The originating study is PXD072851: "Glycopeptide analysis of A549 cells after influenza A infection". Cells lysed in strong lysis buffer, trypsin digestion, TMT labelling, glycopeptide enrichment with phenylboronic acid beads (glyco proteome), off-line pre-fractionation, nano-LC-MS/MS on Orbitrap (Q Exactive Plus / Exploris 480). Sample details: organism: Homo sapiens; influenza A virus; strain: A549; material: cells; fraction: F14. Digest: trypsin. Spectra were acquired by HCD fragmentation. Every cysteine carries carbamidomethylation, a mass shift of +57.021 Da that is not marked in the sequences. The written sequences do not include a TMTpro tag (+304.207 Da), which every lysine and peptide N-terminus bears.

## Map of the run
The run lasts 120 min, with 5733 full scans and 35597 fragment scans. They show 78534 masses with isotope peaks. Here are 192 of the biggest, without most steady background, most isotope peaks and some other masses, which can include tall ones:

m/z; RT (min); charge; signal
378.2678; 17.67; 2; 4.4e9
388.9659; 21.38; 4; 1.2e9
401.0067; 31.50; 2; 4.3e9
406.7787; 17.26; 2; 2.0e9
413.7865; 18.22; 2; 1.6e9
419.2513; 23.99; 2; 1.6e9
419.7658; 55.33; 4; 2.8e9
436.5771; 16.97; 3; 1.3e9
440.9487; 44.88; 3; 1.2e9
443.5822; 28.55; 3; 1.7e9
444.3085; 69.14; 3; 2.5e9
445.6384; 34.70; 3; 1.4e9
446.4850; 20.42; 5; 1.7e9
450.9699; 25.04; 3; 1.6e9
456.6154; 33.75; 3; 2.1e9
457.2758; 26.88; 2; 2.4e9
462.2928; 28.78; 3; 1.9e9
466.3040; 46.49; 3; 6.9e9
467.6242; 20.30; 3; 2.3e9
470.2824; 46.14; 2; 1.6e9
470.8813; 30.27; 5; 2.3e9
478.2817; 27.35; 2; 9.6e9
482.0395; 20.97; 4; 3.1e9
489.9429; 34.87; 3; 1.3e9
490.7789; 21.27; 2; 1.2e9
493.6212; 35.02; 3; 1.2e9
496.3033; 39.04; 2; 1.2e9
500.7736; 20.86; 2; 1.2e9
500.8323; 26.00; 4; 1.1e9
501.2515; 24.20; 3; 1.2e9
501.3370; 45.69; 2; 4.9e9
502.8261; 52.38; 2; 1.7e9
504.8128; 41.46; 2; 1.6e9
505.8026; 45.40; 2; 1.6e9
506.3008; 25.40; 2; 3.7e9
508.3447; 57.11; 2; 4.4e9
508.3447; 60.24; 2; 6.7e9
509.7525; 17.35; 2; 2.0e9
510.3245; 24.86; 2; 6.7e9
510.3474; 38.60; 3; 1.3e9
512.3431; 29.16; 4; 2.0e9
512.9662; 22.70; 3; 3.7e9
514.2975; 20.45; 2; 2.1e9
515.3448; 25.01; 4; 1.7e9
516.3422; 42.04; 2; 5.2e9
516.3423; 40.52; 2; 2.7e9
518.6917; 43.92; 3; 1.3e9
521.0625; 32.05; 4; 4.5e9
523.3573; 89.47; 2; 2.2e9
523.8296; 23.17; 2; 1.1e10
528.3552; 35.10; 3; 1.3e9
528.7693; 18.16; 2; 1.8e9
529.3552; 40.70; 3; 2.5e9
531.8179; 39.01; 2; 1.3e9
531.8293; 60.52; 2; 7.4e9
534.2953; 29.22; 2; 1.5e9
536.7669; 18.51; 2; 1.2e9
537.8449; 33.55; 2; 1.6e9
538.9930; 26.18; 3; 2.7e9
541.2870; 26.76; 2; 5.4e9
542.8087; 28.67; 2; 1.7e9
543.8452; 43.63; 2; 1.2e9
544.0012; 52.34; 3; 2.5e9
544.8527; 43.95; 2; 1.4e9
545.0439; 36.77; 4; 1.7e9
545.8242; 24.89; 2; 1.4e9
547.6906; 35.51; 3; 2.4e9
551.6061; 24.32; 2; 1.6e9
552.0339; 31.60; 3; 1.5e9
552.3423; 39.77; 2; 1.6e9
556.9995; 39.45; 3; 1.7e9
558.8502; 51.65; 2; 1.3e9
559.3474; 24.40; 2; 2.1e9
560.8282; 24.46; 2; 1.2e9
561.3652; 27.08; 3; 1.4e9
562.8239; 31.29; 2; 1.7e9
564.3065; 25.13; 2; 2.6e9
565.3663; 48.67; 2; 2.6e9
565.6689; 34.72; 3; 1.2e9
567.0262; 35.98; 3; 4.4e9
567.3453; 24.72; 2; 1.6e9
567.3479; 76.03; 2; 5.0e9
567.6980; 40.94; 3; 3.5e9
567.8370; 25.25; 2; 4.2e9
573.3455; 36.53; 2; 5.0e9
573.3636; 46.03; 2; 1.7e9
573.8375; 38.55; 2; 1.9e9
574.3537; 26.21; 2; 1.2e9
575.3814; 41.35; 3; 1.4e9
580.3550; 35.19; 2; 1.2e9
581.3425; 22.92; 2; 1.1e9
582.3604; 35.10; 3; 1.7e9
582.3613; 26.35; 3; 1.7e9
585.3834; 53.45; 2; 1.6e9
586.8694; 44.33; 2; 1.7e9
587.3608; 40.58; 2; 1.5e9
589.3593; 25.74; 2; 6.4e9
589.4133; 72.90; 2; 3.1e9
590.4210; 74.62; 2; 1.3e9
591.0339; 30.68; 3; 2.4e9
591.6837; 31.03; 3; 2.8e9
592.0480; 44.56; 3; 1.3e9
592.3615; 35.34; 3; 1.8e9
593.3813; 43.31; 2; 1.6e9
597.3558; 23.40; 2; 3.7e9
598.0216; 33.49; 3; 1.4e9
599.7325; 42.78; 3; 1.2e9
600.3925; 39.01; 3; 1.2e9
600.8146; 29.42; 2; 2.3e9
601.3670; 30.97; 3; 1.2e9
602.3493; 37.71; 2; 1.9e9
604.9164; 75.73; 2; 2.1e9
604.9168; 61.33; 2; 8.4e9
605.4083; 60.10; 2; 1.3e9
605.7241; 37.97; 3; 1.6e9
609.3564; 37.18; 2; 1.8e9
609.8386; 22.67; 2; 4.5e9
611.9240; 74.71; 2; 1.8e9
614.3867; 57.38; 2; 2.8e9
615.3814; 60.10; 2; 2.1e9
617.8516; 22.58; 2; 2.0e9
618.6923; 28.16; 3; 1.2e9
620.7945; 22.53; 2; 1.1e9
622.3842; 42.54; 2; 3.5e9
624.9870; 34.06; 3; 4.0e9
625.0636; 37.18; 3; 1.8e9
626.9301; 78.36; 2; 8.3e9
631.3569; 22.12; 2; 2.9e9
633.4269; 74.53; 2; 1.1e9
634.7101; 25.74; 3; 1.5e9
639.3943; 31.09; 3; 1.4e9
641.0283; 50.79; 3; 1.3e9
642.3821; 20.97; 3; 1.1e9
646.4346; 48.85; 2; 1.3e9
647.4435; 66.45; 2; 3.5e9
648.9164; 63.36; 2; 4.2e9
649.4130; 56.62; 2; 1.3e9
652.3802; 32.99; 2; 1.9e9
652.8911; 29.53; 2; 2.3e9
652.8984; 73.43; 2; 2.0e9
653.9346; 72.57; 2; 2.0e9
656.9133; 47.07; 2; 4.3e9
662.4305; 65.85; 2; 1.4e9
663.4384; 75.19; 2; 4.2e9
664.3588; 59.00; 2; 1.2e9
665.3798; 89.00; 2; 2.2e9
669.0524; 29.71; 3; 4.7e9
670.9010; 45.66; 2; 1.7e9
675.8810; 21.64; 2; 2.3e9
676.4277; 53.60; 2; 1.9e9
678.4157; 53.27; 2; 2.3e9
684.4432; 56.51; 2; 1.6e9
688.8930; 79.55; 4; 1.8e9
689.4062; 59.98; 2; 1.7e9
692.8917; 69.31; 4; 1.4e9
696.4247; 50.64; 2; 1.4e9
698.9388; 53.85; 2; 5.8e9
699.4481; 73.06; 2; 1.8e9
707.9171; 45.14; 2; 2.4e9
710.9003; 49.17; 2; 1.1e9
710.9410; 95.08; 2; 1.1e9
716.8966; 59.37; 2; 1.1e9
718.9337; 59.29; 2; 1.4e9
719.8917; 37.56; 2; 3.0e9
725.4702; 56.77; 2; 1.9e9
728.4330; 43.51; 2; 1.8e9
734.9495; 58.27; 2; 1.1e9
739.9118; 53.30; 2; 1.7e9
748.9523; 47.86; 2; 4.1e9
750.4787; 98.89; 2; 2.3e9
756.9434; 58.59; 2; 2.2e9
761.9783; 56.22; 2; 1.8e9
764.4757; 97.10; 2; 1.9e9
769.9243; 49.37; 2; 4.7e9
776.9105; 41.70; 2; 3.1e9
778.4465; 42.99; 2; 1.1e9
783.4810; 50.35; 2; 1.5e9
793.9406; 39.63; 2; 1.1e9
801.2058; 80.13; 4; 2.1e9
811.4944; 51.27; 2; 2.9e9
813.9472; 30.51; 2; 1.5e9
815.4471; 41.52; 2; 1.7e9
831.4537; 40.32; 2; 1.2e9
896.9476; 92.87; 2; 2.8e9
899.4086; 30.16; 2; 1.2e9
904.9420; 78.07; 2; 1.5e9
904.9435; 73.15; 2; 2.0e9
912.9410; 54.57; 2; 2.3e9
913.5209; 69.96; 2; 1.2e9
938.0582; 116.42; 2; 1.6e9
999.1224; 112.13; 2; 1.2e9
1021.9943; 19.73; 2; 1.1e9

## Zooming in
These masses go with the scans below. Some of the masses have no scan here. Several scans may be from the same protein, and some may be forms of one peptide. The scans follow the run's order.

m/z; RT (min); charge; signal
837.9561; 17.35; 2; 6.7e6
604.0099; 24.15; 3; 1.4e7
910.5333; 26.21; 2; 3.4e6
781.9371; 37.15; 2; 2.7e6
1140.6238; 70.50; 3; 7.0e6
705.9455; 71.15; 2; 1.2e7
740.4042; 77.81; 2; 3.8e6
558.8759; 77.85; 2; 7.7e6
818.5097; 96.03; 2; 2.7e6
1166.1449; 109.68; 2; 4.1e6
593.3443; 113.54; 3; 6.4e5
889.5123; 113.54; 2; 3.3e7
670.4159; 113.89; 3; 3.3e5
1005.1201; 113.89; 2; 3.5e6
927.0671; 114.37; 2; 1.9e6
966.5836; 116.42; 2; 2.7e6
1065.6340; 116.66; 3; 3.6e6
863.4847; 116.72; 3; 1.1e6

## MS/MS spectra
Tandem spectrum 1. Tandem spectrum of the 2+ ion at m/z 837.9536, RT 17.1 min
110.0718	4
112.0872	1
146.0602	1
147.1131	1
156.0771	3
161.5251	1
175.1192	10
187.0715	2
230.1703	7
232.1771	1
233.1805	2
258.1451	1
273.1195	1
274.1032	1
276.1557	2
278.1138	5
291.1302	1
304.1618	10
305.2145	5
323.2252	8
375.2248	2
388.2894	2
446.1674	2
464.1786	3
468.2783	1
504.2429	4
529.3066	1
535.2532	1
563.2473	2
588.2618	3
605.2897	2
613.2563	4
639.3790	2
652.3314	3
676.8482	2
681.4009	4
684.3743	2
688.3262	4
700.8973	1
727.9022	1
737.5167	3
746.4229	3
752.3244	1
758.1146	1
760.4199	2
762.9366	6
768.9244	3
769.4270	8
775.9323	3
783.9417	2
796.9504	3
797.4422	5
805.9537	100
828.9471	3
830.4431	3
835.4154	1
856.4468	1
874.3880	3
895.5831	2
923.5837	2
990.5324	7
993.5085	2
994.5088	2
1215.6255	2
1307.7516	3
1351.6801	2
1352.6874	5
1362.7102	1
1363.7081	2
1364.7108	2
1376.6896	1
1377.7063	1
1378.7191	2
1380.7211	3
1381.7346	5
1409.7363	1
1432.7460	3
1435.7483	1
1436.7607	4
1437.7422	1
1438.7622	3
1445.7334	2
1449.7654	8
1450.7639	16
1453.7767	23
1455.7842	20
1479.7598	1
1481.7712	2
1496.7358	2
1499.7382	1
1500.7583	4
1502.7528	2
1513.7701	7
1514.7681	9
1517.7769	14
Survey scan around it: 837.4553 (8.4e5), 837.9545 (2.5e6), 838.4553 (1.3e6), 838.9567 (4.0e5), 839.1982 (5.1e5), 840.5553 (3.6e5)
Fragment ions:
  175.12 y1 +R
  304.16 y2 +E
  504.24 y4 +AE
  605.29 y5 +T
  752.32 y6 +M(ox)
  737.52 b1 +K
  923.58 b3 +GE
  588.26 y5-NH3
  688.33 y6-CH4SO
  874.39 y8-CH4SO
  1307.75 b7-CH4SO
  895.58 a3
  805.95 precursor-CH4SO 2+
  828.95 precursor-H2O 2+
  112.09 immonium R-NH3
  305.21 whole tag
Match: KGEM(ox)TAEER (prob. 0.90)

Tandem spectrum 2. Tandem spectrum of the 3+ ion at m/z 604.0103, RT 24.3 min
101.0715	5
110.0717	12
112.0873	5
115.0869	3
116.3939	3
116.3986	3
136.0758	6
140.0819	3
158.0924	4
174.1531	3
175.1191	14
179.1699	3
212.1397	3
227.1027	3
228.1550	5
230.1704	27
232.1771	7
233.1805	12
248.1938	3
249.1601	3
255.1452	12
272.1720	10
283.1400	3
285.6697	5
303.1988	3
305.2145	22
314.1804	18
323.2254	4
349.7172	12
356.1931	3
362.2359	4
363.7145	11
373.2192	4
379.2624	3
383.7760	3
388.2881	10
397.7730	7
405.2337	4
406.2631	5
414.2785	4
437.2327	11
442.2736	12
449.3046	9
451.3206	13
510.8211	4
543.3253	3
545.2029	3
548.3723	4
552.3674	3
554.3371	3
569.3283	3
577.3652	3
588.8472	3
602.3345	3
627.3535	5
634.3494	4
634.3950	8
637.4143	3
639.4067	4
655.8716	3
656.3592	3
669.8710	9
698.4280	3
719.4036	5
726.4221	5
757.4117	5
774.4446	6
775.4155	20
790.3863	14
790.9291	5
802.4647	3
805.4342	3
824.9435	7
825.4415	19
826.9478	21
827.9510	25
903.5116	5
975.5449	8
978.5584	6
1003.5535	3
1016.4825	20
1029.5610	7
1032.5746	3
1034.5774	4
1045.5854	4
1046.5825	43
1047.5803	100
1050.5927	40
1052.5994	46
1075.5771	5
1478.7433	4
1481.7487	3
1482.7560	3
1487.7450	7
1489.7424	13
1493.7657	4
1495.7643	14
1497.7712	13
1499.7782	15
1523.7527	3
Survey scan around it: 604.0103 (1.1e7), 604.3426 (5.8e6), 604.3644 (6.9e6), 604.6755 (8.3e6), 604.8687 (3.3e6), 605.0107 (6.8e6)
Fragment ions:
  175.12 y1 +R
  272.17 y2 +P
  373.22 y3 +T
  543.33 y5 +AV
  790.39 y7 +SC
  1016.48 y9 +PE
  362.24 b1 +G
  397.77 b2 2+ +K
  510.82 b4 2+ +PE
  554.34 b5 2+ +S
  634.35 b6 2+ +C
  669.87 b7 2+ +A
  719.40 b8 2+ +V
  158.09 y1-NH3
  255.15 y2-NH3
  356.19 y3-NH3
  112.09 immonium R-NH3
  305.21 whole tag
Match: GKPESCAVTPR (prob. 0.90)

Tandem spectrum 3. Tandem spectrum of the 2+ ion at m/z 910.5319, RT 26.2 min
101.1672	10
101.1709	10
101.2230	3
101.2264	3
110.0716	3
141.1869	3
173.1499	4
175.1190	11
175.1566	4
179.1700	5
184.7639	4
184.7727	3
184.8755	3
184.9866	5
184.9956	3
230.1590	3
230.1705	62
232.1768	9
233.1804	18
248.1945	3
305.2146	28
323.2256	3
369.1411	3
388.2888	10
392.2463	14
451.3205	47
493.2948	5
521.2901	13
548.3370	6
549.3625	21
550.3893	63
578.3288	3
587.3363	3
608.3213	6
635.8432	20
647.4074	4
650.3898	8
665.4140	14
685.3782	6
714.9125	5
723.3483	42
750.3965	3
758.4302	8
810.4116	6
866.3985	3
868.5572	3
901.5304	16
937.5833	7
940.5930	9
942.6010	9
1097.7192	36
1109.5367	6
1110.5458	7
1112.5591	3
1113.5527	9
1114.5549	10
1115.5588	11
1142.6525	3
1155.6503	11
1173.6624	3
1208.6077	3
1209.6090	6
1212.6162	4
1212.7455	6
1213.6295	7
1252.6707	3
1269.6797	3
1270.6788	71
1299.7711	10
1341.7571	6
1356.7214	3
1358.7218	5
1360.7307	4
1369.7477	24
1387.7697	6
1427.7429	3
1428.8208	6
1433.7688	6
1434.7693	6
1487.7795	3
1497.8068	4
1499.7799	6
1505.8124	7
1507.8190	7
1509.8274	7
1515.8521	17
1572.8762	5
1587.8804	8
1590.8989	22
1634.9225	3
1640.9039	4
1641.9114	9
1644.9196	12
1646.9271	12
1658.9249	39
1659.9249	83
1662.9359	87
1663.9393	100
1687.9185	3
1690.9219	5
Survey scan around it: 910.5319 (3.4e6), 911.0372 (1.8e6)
Fragment ions:
  451.32 y1 +K
  550.39 y2 +V
  665.41 y3 +D
  1097.72 y4 +K
  549.36 y4 2+
  1212.75 y5 +D
  1299.77 y6 +S
  650.39 y6 2+
  1428.82 y7 +E
  714.91 y7 2+
  392.25 b1 +S
  521.29 b2 +E
  608.32 b3 +S
  723.35 b4 +D
  1155.65 b5 +K
  578.33 b5 2+
  1270.68 b6 +D
  635.84 b6 2+
  1369.75 b7 +V
  685.38 b7 2+
  647.41 y3-H2O
  1252.67 b6-H2O
  493.29 a2
  1341.76 a7
  901.53 precursor-H2O 2+
  750.40 int. SDKD
  305.21 whole tag
Match: SESDKDVK (prob. 0.99)

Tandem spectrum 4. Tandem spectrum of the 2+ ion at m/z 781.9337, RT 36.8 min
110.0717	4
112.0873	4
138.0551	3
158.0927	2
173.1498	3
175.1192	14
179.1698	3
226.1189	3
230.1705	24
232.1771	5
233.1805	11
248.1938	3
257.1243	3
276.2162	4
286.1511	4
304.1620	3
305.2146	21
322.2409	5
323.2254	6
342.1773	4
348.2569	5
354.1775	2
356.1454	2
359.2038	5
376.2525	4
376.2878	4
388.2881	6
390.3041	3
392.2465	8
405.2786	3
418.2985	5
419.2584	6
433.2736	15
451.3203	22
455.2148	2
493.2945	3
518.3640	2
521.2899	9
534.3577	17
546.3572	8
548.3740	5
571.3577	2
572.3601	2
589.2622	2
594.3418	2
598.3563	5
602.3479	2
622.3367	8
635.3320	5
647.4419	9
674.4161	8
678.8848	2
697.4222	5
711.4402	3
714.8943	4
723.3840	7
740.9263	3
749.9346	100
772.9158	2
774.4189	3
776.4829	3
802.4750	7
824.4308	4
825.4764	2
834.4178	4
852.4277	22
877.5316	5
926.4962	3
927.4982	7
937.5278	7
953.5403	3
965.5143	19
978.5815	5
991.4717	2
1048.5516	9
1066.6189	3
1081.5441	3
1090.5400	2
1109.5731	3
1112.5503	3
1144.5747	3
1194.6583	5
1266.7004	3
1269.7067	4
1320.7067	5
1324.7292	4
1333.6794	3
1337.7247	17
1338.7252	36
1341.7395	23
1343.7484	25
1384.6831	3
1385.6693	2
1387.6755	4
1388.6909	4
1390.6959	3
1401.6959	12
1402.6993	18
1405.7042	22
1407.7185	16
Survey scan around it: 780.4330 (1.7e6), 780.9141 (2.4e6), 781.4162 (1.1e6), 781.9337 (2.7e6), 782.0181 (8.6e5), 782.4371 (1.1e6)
Fragment ions:
  451.32 y1 +K
  598.36 y2 +M(ox)
  711.44 y3 +L
  392.25 b1 +S
  521.29 b2 +E
  622.34 b3 +T
  723.38 b4 +T
  852.43 b5 +E
  965.51 b6 +L
  1112.55 b7 +M(ox)
  534.36 y2-CH4SO
  647.44 y3-CH4SO
  776.48 y4-CH4SO
  877.53 y5-CH4SO
  978.58 y6-CH4SO
  834.42 b5-H2O
  1048.55 b7-CH4SO
  493.29 a2
  594.34 a3
  824.43 a5
  749.93 precursor-CH4SO 2+
  305.21 whole tag
Match: SETTELM(ox)K (prob. 0.99)

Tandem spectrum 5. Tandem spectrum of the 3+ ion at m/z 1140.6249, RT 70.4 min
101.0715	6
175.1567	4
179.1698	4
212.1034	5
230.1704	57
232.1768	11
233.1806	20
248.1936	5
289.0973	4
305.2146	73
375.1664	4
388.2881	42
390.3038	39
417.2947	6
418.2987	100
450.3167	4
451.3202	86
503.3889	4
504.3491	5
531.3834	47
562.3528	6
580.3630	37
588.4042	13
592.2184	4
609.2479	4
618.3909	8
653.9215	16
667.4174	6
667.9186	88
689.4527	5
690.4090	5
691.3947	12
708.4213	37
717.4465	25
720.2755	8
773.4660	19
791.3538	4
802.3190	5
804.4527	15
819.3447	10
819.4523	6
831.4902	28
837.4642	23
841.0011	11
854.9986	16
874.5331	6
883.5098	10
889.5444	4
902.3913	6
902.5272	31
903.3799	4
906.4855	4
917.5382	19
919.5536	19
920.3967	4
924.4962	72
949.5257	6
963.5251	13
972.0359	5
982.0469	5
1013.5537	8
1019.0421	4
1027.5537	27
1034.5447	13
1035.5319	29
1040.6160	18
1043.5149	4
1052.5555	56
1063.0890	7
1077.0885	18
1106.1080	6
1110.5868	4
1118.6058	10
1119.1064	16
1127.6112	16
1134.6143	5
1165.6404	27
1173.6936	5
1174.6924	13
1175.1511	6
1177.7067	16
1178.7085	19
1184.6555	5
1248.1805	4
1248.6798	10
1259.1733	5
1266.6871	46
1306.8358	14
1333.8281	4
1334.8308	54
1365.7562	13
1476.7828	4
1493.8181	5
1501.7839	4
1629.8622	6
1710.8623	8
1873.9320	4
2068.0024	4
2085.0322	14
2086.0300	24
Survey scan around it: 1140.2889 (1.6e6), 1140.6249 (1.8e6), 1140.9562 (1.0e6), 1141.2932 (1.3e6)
Fragment ions:
  451.32 y1 +K
  580.36 y2 +E
  708.42 y3 +Q
  837.46 y4 +E
  924.50 y5 +S
  1052.56 y6 +Q
  1165.64 y7 +I
  1266.69 y8 +T
  1365.76 y9 +V
  1493.82 y10 +Q
  1710.86 y12 +GC
  1873.93 y13 +Y
  2085.03 y15 +PN
  1259.17 y16 2+ +K
  418.30 b1 +I
  531.38 b2 +L
  588.40 b3 +G
  717.45 b4 +E
  831.49 b5 +N
  902.53 b6 +A
  1334.83 b7 +K
  667.92 b7 2+
  773.47 b9 2+ +PN
  855.00 b10 2+ +Y
  883.51 b11 2+ +G
  963.53 b12 2+ +C
  1027.55 b13 2+ +Q
  1077.09 b14 2+ +V
  1127.61 b15 2+ +T
  1248.18 b17 2+ +IQ
  562.35 y2-H2O
  690.41 y3-H2O
  691.39 y3-NH3
  819.45 y4-H2O
  906.49 y5-H2O
  1034.54 y6-H2O
  1035.53 y6-NH3
  1248.68 y8-H2O
  1476.78 y10-NH3
  2068.00 y15-NH3
  1019.04 b13-NH3 2+
  1118.61 b15-H2O 2+
  1119.11 b15-NH3 2+
  1175.15 b16-H2O 2+
  390.30 a1
  503.39 a2
  689.45 a4
  874.53 a6
  1306.84 a7
  1134.61 precursor-NH3 3+
  212.10 int. PN
  289.10 int. CQ
  375.17 int. PNY
  504.35 int. AK
  592.22 int. PNYGC
  618.39 int. NAK
  720.28 int. PNYGCQ
  101.07 immonium Q
  305.21 whole tag
  2086.03 y15 isotope
Match: ILGENAKPNYGCQVTIQSEQEK with an M+1 precursor (prob. 0.99)

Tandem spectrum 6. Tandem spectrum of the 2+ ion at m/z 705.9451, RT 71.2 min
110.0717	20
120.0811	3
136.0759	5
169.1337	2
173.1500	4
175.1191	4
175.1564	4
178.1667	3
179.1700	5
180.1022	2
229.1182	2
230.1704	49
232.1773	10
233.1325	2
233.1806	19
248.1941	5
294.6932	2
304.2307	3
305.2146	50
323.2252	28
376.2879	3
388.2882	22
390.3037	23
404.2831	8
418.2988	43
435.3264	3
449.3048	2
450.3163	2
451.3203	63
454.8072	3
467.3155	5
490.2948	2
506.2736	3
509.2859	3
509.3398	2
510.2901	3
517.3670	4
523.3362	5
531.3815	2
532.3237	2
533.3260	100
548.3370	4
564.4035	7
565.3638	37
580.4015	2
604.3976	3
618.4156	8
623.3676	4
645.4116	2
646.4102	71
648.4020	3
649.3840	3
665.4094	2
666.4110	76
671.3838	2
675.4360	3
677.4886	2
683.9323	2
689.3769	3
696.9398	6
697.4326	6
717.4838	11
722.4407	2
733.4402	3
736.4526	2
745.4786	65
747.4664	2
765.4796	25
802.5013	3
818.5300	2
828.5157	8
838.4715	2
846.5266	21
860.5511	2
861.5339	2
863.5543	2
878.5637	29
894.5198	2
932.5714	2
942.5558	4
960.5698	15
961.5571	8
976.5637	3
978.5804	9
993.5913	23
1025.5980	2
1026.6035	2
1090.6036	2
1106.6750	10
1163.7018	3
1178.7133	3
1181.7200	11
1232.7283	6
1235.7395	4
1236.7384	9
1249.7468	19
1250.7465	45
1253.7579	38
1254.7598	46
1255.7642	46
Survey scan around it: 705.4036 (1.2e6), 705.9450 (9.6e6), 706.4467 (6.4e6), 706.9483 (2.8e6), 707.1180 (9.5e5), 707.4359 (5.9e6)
Fragment ions:
  451.32 y1 +K
  565.36 y2 +N
  666.41 y3 +T
  765.48 y4 +V
  878.56 y5 +L
  993.59 y6 +D
  418.30 b1 +L
  533.33 b2 +D
  646.41 b3 +L
  745.48 b4 +V
  846.53 b5 +T
  960.57 b6 +N
  548.34 y2-NH3
  648.40 y3-H2O
  649.38 y3-NH3
  747.47 y4-H2O
  860.55 y5-H2O
  861.53 y5-NH3
  976.56 y6-NH3
  828.52 b5-H2O
  942.56 b6-H2O
  390.30 a1
  618.42 a3
  717.48 a4
  818.53 a5
  932.57 a6
  696.94 precursor-H2O 2+
  697.43 precursor-NH3 2+
  229.12 int. DL
  305.21 whole tag
Match: LDLVTNK (prob. 0.99)

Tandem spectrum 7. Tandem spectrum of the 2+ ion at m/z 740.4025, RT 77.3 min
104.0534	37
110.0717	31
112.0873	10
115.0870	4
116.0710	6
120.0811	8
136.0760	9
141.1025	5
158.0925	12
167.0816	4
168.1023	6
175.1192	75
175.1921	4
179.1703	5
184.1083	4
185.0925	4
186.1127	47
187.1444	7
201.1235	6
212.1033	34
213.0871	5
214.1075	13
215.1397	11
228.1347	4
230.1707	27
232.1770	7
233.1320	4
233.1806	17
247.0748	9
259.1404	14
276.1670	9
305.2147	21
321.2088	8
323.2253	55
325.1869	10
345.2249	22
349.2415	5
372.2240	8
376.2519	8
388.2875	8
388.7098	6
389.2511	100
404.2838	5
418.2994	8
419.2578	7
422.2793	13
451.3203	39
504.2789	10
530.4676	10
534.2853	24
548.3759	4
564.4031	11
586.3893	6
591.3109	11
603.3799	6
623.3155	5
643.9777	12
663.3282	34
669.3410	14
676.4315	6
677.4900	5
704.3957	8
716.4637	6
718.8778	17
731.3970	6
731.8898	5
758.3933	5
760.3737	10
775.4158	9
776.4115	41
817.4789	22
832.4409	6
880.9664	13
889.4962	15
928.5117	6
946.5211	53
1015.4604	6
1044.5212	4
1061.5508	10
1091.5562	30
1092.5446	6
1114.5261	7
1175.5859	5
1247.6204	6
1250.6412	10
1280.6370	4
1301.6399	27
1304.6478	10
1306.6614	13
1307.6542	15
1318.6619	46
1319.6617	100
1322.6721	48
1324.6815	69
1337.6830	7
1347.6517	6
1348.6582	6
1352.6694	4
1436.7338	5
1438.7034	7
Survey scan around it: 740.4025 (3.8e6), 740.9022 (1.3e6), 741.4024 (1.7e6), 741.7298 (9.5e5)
Fragment ions:
  175.12 y1 +R
  276.17 y2 +T
  389.25 y3 +L
  504.28 y4 +D
  591.31 y5 +S
  704.40 y6 +L
  817.48 y7 +L
  946.52 y8 +E
  1061.55 y9 +D
  419.26 b1 +N
  534.29 b2 +D
  663.33 b3 +E
  776.41 b4 +L
  889.50 b5 +L
  1091.56 b7 +SD
  158.09 y1-NH3
  259.14 y2-NH3
  372.22 y3-NH3
  928.51 y8-H2O
  1044.52 y9-NH3
  731.40 precursor-H2O 2+
  731.89 precursor-NH3 2+
  112.09 immonium R-NH3
  305.21 whole tag
Match: NDELLSDLTR (prob. 0.99)

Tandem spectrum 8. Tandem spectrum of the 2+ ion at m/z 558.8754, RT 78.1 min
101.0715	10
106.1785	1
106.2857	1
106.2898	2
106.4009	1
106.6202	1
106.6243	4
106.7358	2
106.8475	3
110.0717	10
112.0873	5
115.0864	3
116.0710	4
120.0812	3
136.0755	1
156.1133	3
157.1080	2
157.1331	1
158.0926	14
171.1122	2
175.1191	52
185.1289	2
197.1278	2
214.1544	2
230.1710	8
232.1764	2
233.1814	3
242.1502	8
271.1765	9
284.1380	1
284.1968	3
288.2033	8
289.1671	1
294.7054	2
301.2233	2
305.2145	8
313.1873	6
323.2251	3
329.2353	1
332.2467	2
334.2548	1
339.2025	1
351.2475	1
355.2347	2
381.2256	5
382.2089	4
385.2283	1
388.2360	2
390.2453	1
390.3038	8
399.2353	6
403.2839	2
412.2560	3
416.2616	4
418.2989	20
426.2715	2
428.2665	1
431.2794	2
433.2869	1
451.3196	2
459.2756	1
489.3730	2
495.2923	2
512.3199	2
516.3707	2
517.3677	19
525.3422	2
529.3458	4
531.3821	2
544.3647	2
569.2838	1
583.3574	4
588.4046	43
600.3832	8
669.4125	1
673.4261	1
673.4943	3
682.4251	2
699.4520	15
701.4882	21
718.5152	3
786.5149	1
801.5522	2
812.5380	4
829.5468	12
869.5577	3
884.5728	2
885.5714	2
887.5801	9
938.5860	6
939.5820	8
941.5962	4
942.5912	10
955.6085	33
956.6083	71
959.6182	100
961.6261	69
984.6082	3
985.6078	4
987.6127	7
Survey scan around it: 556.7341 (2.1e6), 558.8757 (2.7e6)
Fragment ions:
  175.12 y1 +R
  288.20 y2 +L
  416.26 y3 +Q
  529.35 y4 +L
  600.38 y5 +A
  699.45 y6 +V
  418.30 b1 +L
  517.37 b2 +V
  588.40 b3 +A
  701.49 b4 +L
  829.55 b5 +Q
  157.11 y1-H2O
  158.09 y1-NH3
  271.18 y2-NH3
  399.24 y3-NH3
  512.32 y4-NH3
  583.36 y5-NH3
  682.43 y6-NH3
  390.30 a1
  489.37 a2
  673.49 a4
  801.55 a5
  284.20 int. VAL
  313.19 int. ALQ
  355.23 int. LQL
  412.26 int. VALQ
  426.27 int. ALQL
  101.07 immonium Q
  112.09 immonium R-NH3
  305.21 whole tag
Match: LVALQLR (prob. 0.99)

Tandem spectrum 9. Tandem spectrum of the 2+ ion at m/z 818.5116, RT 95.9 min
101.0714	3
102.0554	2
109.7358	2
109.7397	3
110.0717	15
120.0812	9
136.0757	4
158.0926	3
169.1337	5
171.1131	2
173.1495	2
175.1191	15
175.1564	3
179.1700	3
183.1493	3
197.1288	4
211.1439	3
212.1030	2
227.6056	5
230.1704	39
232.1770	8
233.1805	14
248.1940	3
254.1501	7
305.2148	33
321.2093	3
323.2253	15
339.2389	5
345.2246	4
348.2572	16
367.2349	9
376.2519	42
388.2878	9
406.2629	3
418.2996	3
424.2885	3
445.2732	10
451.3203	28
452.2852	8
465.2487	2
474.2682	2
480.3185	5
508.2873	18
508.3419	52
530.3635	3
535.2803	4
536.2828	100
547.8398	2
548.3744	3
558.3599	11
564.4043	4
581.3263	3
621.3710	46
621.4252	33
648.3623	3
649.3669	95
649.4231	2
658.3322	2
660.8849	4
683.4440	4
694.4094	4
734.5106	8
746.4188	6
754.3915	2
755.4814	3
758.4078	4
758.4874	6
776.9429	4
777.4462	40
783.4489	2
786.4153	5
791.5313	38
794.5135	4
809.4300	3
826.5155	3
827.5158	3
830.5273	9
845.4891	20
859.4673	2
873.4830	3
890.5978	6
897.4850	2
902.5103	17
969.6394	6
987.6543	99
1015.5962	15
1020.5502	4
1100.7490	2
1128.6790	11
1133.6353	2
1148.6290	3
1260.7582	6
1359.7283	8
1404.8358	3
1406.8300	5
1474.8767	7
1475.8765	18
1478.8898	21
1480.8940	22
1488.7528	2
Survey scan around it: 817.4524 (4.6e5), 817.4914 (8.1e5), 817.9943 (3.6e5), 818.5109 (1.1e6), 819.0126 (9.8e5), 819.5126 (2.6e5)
Fragment ions:
  451.32 y1 +K
  508.34 y2 +G
  621.43 y3 +L
  734.51 y4 +L
  791.53 y5 +G
  890.60 y6 +V
  987.65 y7 +P
  1260.76 y9 +CI
  376.25 b1 +A
  536.28 b2 +C
  649.37 b3 +I
  746.42 b4 +P
  845.49 b5 +V
  902.51 b6 +G
  1015.60 b7 +L
  1128.68 b8 +L
  348.26 a1
  508.29 a2
  621.37 a3
  169.13 int. PV-CO
  171.11 int. GL
  183.15 int. IP-CO
  197.13 int. PV
  211.14 int. IP
  254.15 int. PVG
  367.23 int. IPVG
  480.32 int. PVGLL
  305.21 whole tag
Match: ACIPVGLLGK (prob. 0.99)

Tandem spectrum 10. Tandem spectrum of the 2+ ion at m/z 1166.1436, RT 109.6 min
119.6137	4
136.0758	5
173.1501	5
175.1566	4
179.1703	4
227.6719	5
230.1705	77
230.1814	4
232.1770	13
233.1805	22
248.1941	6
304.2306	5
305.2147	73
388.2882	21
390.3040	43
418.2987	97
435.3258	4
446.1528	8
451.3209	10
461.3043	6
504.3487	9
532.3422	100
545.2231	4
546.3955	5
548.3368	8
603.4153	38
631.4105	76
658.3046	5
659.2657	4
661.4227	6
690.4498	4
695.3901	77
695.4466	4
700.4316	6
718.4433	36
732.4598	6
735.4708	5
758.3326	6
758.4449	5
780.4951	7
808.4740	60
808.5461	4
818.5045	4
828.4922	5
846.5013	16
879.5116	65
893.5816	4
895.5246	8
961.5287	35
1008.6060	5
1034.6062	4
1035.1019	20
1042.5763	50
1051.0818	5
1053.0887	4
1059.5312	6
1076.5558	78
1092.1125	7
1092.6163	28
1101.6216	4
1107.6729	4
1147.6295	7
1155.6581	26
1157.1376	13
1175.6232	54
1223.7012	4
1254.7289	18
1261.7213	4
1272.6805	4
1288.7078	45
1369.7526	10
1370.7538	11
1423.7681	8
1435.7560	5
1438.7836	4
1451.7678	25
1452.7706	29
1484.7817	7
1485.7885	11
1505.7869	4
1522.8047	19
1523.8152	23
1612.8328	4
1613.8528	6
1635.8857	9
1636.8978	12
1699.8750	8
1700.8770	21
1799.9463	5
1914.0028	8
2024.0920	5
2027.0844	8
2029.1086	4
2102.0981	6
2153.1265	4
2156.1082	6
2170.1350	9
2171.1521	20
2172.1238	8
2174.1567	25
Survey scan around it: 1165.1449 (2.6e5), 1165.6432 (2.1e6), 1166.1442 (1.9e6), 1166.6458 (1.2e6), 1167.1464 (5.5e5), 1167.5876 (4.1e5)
Fragment ions:
  695.39 y3 +KDE
  808.47 y4 +L
  879.51 y5 +A
  1042.58 y6 +Y
  1155.66 y7 +L
  1254.73 y8 +V
  1369.75 y9 +D
  1484.78 y10 +D
  1612.83 y11 +Q
  1699.88 y12 +S
  418.30 b1 +L
  532.34 b2 +N
  631.41 b3 +V
  718.44 b4 +S
  846.50 b5 +Q
  961.53 b6 +D
  1076.56 b7 +D
  1175.62 b8 +V
  1288.71 b9 +L
  1451.77 b10 +Y
  1522.80 b11 +A
  1635.89 b12 +L
  1034.61 b13 2+ +K
  1092.11 b14 2+ +D
  700.43 b4-H2O
  828.49 b5-H2O
  1059.53 b7-NH3
  1505.79 b11-NH3
  390.30 a1
  504.35 a2
  603.42 a3
  690.45 a4
  818.50 a5
  1147.63 a8
  1423.77 a10
  1157.14 precursor-NH3 2+
  446.15 int. SQDD
  546.40 int. LK
  548.34 int. KD
  661.42 int. LKD
  732.46 int. ALKD
  780.50 int. YALK
  136.08 immonium Y
  305.21 whole tag
  1035.10 b13 2+ isotope
  1092.62 b14 2+ isotope
  1370.75 y9 isotope
  1452.77 b10 isotope
  1485.79 y10 isotope
  1523.82 b11 isotope
  1636.90 b12 isotope
  1700.88 y12 isotope
Match: LNVSQDDVLYALKDE with an M+1 precursor (prob. 0.99)

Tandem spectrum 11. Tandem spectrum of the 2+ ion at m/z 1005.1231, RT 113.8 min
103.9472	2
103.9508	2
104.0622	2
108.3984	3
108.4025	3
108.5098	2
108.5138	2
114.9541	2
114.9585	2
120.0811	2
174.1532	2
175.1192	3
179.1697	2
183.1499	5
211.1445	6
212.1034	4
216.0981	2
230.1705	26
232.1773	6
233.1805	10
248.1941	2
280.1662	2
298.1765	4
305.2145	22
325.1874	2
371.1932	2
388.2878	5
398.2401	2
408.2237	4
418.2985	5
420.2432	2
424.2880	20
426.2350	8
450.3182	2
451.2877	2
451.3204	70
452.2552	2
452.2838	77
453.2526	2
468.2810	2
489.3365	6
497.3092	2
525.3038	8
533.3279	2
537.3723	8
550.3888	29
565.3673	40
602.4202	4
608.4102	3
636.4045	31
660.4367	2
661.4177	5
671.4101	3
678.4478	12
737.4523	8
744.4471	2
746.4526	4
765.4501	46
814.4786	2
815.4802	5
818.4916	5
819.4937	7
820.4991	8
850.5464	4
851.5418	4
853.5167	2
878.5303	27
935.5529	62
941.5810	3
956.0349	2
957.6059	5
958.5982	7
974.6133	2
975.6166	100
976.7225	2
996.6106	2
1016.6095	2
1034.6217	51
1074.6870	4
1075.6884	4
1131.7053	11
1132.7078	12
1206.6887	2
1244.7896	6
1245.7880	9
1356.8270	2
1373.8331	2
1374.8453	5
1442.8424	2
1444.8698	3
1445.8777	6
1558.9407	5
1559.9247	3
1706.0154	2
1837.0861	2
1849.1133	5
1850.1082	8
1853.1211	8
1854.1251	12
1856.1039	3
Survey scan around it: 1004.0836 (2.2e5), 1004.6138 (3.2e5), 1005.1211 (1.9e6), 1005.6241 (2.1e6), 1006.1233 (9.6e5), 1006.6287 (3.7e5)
Fragment ions:
  451.32 y1 +K
  550.39 y2 +V
  678.45 y3 +Q
  975.62 y6 +PLS
  1074.69 y7 +V
  1131.71 y8 +G
  1244.79 y9 +L
  1373.83 y10 +E
  1444.87 y11 +A
  452.28 b1 +F
  565.37 b2 +I
  636.40 b3 +A
  765.45 b4 +E
  878.53 b5 +L
  935.55 b6 +G
  1034.62 b7 +V
  660.44 y3-H2O
  661.42 y3-NH3
  957.61 y6-H2O
  958.60 y6-NH3
  1016.61 b7-H2O
  424.29 a1
  537.37 a2
  608.41 a3
  737.45 a4
  996.61 precursor-NH3 2+
  183.15 int. PL-CO
  211.14 int. PL
  216.10 int. SQ
  280.17 int. PLS-H2O
  298.18 int. PLS
  371.19 int. AELG
  426.24 int. PLSQ
  525.30 int. PLSQV
  120.08 immonium F
  305.21 whole tag
  1075.69 y7 isotope
  1132.71 y8 isotope
Match: FIAELGVPLSQVK (prob. 0.99)

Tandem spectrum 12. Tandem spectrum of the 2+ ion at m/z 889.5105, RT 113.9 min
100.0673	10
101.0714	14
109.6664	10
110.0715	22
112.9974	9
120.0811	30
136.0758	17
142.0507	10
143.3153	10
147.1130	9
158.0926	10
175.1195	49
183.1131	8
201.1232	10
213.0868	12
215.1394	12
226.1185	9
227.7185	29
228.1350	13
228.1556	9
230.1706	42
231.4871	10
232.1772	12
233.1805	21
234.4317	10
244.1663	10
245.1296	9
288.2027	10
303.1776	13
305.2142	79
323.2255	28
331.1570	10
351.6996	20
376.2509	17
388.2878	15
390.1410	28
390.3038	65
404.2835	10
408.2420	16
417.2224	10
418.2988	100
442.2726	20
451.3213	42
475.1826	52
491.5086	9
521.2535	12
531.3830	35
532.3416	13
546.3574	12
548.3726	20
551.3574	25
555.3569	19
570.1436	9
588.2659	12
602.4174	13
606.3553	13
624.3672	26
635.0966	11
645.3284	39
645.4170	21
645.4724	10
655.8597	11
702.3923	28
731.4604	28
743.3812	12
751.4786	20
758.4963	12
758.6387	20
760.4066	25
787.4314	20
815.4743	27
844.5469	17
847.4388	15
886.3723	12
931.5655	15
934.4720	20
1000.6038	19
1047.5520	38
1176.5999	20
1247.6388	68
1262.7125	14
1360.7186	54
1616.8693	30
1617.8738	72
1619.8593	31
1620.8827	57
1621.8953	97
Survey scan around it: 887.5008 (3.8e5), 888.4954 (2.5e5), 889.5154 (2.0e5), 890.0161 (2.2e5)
Fragment ions:
  175.12 y1 +R
  303.18 y2 +Q
  417.22 y3 +N
  760.41 y6 +PFV
  847.44 y7 +S
  934.47 y8 +S
  1047.55 y9 +L
  1176.60 y10 +E
  1247.64 y11 +A
  1360.72 y12 +L
  418.30 b1 +L
  531.38 b2 +L
  602.42 b3 +A
  731.46 b4 +E
  844.55 b5 +L
  931.57 b6 +S
  1262.71 b9 +SPF
  158.09 y1-NH3
  743.38 y6-NH3
  1000.60 b7-H2O
  390.30 a1
  101.07 immonium Q
  120.08 immonium F
  305.21 whole tag
Match: LLAELSSPFVNQR (prob. 0.99)

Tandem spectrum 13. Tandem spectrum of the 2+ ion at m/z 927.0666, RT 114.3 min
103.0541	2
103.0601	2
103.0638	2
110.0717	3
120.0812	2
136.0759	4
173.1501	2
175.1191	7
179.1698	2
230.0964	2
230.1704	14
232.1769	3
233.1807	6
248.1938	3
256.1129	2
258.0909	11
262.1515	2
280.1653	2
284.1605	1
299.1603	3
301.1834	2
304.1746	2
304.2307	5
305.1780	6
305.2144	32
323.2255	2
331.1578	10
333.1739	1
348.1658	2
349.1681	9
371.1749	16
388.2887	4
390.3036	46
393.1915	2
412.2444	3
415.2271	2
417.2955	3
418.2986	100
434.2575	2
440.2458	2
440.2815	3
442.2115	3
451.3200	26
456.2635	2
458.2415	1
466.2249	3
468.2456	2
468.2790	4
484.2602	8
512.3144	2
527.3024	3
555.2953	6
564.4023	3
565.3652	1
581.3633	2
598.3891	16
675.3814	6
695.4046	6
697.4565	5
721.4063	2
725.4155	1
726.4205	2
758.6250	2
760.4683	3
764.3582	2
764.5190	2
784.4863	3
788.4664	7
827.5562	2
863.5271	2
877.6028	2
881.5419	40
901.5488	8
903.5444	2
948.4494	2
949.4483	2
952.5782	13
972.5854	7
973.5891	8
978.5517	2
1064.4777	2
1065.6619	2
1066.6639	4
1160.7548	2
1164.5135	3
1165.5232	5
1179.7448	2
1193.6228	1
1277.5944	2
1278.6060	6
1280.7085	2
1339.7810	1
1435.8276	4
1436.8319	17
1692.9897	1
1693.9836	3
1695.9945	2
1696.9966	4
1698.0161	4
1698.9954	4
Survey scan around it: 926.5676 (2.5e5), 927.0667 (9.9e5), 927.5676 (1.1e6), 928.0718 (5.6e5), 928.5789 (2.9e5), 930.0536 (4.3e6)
Fragment ions:
  451.32 y1 +K
  598.39 y2 +F
  697.46 y3 +V
  784.49 y4 +S
  881.54 y5 +P
  952.58 y6 +A
  1065.66 y7 +L
  1435.83 y10 +PCL
  418.30 b1 +I
  675.38 b3 +PC
  788.47 b4 +L
  901.55 b5 +L
  972.59 b6 +A
  581.36 y2-NH3
  863.53 y5-H2O
  468.28 y6-NH3 2+
  390.30 a1
  760.47 a4
  230.10 int. PC-CO
  258.09 int. PC
  284.16 int. PSV
  371.17 int. PCL
  458.24 int. CLLA
  484.26 int. PCLL
  555.30 int. PCLLA
  120.08 immonium F
  305.21 whole tag
  973.59 b6 isotope
Match: IPCLLAPSVFK (prob. 0.99)

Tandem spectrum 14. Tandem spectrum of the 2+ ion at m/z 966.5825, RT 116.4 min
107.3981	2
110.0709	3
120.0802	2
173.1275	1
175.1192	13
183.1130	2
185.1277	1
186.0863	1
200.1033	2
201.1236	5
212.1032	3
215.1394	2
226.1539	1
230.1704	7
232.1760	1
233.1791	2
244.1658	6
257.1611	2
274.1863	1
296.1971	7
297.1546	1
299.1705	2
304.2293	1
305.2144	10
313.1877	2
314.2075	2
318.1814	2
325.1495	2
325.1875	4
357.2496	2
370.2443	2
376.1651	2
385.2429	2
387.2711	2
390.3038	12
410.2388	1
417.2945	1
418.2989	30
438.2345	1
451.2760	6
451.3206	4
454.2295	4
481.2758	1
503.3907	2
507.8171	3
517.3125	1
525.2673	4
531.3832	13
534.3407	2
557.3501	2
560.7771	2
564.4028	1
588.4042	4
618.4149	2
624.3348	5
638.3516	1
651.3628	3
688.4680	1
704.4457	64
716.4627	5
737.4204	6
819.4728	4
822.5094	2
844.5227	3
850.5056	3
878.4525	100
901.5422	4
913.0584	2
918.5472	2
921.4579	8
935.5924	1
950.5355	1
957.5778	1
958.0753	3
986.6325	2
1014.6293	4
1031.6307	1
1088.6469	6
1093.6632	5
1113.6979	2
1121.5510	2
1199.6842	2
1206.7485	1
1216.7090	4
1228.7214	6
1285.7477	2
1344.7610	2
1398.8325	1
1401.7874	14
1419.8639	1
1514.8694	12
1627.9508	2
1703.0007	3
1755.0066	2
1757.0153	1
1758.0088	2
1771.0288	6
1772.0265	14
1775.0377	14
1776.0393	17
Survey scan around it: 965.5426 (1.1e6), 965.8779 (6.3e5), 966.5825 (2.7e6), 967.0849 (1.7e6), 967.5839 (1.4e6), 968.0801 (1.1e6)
Fragment ions:
  175.12 y1 +R
  274.19 y2 +V
  387.27 y3 +L
  534.34 y4 +F
  704.45 y6 +GL
  819.47 y7 +D
  410.24 y7 2+
  918.55 y8 +V
  1031.63 y9 +L
  1088.65 y10 +G
  1216.71 y11 +Q
  1344.76 y12 +Q
  1401.79 y13 +G
  1514.87 y14 +I
  418.30 b1 +L
  531.38 b2 +I
  588.40 b3 +G
  716.46 b4 +Q
  844.52 b5 +Q
  901.54 b6 +G
  1014.63 b7 +L
  1113.70 b8 +V
  1228.72 b9 +D
  1285.75 b10 +G
  1398.83 b11 +L
  257.16 y2-NH3
  370.24 y3-NH3
  517.31 y4-NH3
  1199.68 y11-NH3
  390.30 a1
  503.39 a2
  688.47 a4
  986.63 a7
  957.58 precursor-H2O 2+
  958.08 precursor-NH3 2+
  186.09 int. GQ
  299.17 int. IGQ
  318.18 int. GLF
  120.08 immonium F
  305.21 whole tag
Match: LIGQQGLVDGLFLVR (prob. 0.99)

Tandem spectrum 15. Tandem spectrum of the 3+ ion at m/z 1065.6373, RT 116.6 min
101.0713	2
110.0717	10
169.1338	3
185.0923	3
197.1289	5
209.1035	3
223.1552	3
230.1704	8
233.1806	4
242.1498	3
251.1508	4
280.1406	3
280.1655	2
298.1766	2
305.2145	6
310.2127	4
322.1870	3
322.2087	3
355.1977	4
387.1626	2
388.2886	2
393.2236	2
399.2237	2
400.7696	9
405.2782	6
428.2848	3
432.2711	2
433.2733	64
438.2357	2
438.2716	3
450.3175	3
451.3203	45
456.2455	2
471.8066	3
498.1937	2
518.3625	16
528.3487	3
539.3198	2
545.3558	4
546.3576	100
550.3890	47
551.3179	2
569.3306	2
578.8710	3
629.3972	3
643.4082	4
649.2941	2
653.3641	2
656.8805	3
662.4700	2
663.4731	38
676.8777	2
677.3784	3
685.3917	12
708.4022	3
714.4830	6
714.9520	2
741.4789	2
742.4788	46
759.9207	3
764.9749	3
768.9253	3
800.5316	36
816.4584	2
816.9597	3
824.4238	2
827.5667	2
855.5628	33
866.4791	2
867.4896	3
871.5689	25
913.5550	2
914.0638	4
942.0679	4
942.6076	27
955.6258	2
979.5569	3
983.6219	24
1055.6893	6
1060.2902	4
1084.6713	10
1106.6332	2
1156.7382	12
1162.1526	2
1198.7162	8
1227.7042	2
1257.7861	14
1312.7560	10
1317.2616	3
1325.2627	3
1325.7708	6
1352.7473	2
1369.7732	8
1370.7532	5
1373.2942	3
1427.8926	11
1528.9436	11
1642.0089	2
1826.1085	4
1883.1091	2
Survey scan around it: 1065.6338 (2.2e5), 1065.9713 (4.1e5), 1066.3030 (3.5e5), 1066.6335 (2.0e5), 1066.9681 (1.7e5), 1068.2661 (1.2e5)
Fragment ions:
  451.32 y1 +K
  550.39 y2 +V
  663.47 y3 +L
  800.53 y4 +H
  400.77 y4 2+
  871.57 y5 +A
  942.61 y6 +A
  471.81 y6 2+
  1055.69 y7 +I
  528.35 y7 2+
  1156.74 y8 +T
  578.87 y8 2+
  1257.79 y9 +T
  629.40 y9 2+
  1427.89 y11 +GL
  1528.94 y12 +T
  764.97 y12 2+
  1642.01 y13 +L
  1826.11 y15 +PS
  913.56 y15 2+
  942.07 y16 2+ +G
  1106.63 y19 2+ +TNN
  1325.26 y23 2+
  433.27 b1 +Q
  546.36 b2 +I
  643.41 b3 +P
  742.48 b4 +V
  855.56 b5 +L
  983.62 b6 +Q
  1084.67 b7 +T
  1198.72 b8 +N
  1312.76 b9 +N
  1369.77 b10 +G
  1162.15 y20-NH3 2+
  1373.29 y24-NH3 2+
  1352.75 b10-NH3
  405.28 a1
  518.36 a2
  714.48 a4
  827.57 a5
  955.63 a6
  169.13 int. PV-CO
  185.09 int. PS
  197.13 int. PV
  209.10 int. AH
  223.16 int. HL-CO
  242.15 int. LQ
  251.15 int. HL
  280.14 int. AAH
  280.17 int. PSL-H2O
  298.18 int. PSL
  310.21 int. IPV
  322.19 int. AHL
  355.20 int. GPSL
  387.16 int. TNNG
  393.22 int. IAAH
  399.22 int. PSLT
  438.27 int. PVLQ
  456.25 int. PSLTG
  539.32 int. PVLQT
  569.33 int. PSLTGL
  653.36 int. PVLQTN
  101.07 immonium Q
  110.07 immonium H
  305.21 whole tag
  914.06 y15 2+ isotope
  1325.77 y23 2+ isotope
Match: QIPVLQTNNGPSLTGLTTIAAHLVK (prob. 0.90)

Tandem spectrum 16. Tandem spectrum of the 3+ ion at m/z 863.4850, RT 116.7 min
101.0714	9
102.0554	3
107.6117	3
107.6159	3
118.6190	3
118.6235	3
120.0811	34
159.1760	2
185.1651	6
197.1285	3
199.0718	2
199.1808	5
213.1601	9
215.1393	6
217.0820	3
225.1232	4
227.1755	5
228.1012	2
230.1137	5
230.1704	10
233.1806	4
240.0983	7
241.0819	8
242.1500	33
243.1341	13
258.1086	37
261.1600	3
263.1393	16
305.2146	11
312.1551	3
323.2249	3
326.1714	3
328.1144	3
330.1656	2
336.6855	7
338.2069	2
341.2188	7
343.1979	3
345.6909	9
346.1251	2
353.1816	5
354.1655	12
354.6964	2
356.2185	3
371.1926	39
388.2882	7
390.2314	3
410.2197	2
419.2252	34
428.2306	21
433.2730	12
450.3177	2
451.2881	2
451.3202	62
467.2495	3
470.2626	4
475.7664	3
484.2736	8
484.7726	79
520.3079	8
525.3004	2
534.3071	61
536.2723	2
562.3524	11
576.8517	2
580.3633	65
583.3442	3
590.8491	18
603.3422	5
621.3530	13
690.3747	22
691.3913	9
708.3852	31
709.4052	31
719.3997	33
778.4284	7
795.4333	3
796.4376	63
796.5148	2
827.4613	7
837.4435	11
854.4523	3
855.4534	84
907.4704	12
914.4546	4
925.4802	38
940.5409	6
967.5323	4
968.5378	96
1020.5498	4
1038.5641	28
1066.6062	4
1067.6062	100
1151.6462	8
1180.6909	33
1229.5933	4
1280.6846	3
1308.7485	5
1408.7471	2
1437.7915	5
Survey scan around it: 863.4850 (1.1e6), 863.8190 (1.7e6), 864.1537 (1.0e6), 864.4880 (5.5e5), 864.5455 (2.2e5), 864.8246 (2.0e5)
Fragment ions:
  451.32 y1 +K
  580.36 y2 +E
  709.41 y3 +E
  796.44 y4 +S
  925.48 y5 +E
  1038.56 y6 +L
  1151.65 y7 +I
  1280.68 y8 +E
  1408.75 y9 +Q
  433.27 b1 +Q
  520.31 b2 +S
  621.35 b3 +T
  708.39 b4 +S
  855.45 b5 +F
  968.54 b6 +L
  1067.61 b7 +V
  1180.69 b8 +L
  1308.75 b9 +Q
  1437.79 b10 +E
  562.35 y2-H2O
  691.39 y3-H2O
  778.43 y4-H2O
  907.47 y5-H2O
  1020.55 y6-H2O
  603.34 b3-H2O
  690.37 b4-H2O
  837.44 b5-H2O
  827.46 a5
  940.54 a6
  185.17 int. LV-CO
  199.07 int. ES-H2O
  199.18 int. IL-CO
  213.16 int. LV
  215.14 int. EI-CO
  217.08 int. ES
  225.12 int. EI-H2O
  227.18 int. IL
  230.11 int. QE-CO
  240.10 int. QE-H2O
  242.15 int. LQ
  243.13 int. EI
  258.11 int. QE
  261.16 int. FL
  312.16 int. LES-H2O
  328.11 int. ESE-H2O
  330.17 int. LES
  338.21 int. EIL-H2O
  341.22 int. VLQ
  346.13 int. ESE
  353.18 int. LQE-H2O
  356.22 int. EIL
  371.19 int. LQE
  470.26 int. VLQE
  484.27 int. LQEI
  101.07 immonium Q
  102.06 immonium E
  120.08 immonium F
  305.21 whole tag
Match: QSTSFLVLQEILESEEK (prob. 0.99)

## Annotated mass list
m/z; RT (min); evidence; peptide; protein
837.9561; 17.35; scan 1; KGEM(ox)TAEER; DDX27
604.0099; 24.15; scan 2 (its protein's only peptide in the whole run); GKPESCAVTPR; ASCC3 (rests on one peptide)
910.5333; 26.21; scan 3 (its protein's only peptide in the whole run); SESDKDVK; SRSF11 (rests on one peptide)
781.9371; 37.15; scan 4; SETTELM(ox)K; PHLDB2
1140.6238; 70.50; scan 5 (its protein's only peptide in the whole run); ILGENAKPNYGCQVTIQSEQEK with an M+1 precursor; ASCC3 (rests on one peptide)
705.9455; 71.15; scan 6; LDLVTNK; BANP
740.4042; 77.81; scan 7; NDELLSDLTR; PHLDB2
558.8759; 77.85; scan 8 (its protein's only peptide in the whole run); LVALQLR; PSMG2 (rests on one peptide)
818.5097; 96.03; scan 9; ACIPVGLLGK; DDX27
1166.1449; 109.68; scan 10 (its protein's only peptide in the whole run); LNVSQDDVLYALKDE with an M+1 precursor; ORC1 (rests on one peptide)
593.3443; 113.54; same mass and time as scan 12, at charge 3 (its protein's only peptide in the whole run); LLAELSSPFVNQR; TLCD4 (rests on one peptide)
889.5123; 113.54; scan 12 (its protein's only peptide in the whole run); LLAELSSPFVNQR; TLCD4 (rests on one peptide)
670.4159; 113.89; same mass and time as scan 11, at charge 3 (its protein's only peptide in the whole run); FIAELGVPLSQVK; ZBTB33 (rests on one peptide)
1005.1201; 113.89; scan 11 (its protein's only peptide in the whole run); FIAELGVPLSQVK; ZBTB33 (rests on one peptide)
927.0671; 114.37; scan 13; IPCLLAPSVFK; BANP
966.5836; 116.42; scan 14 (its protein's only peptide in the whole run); LIGQQGLVDGLFLVR; GRB7 (rests on one peptide)
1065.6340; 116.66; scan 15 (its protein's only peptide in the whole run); QIPVLQTNNGPSLTGLTTIAAHLVK; EEF1E1 (rests on one peptide)
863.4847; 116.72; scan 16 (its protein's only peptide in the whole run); QSTSFLVLQEILESEEK; PDLIM1 (rests on one peptide)

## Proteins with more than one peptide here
- Scans 1 and 9: 2 peptides of Probable ATP-dependent RNA helicase DDX27 (DDX27, Q96GQ7). These scans cover residues 216-225 and 660-668 of its 765 residues.
- Scans 2 and 5: 2 peptides of Activating signal cointegrator 1 complex subunit 3 (ASCC3, Q8N3C0). These scans cover residues 313-334 and 2096-2106 of its 2202 residues.
- Scans 4 and 7: 2 peptides of Pleckstrin homology-like domain family B member 2 (PHLDB2, Q86SQ0). These scans cover residues 540-549 and 635-642 of its 1253 residues.
- Scans 6 and 13: 2 peptides of Protein BANP (BANP, Q8N9N5). These scans cover residues 81-87 and 433-443 of its 519 residues.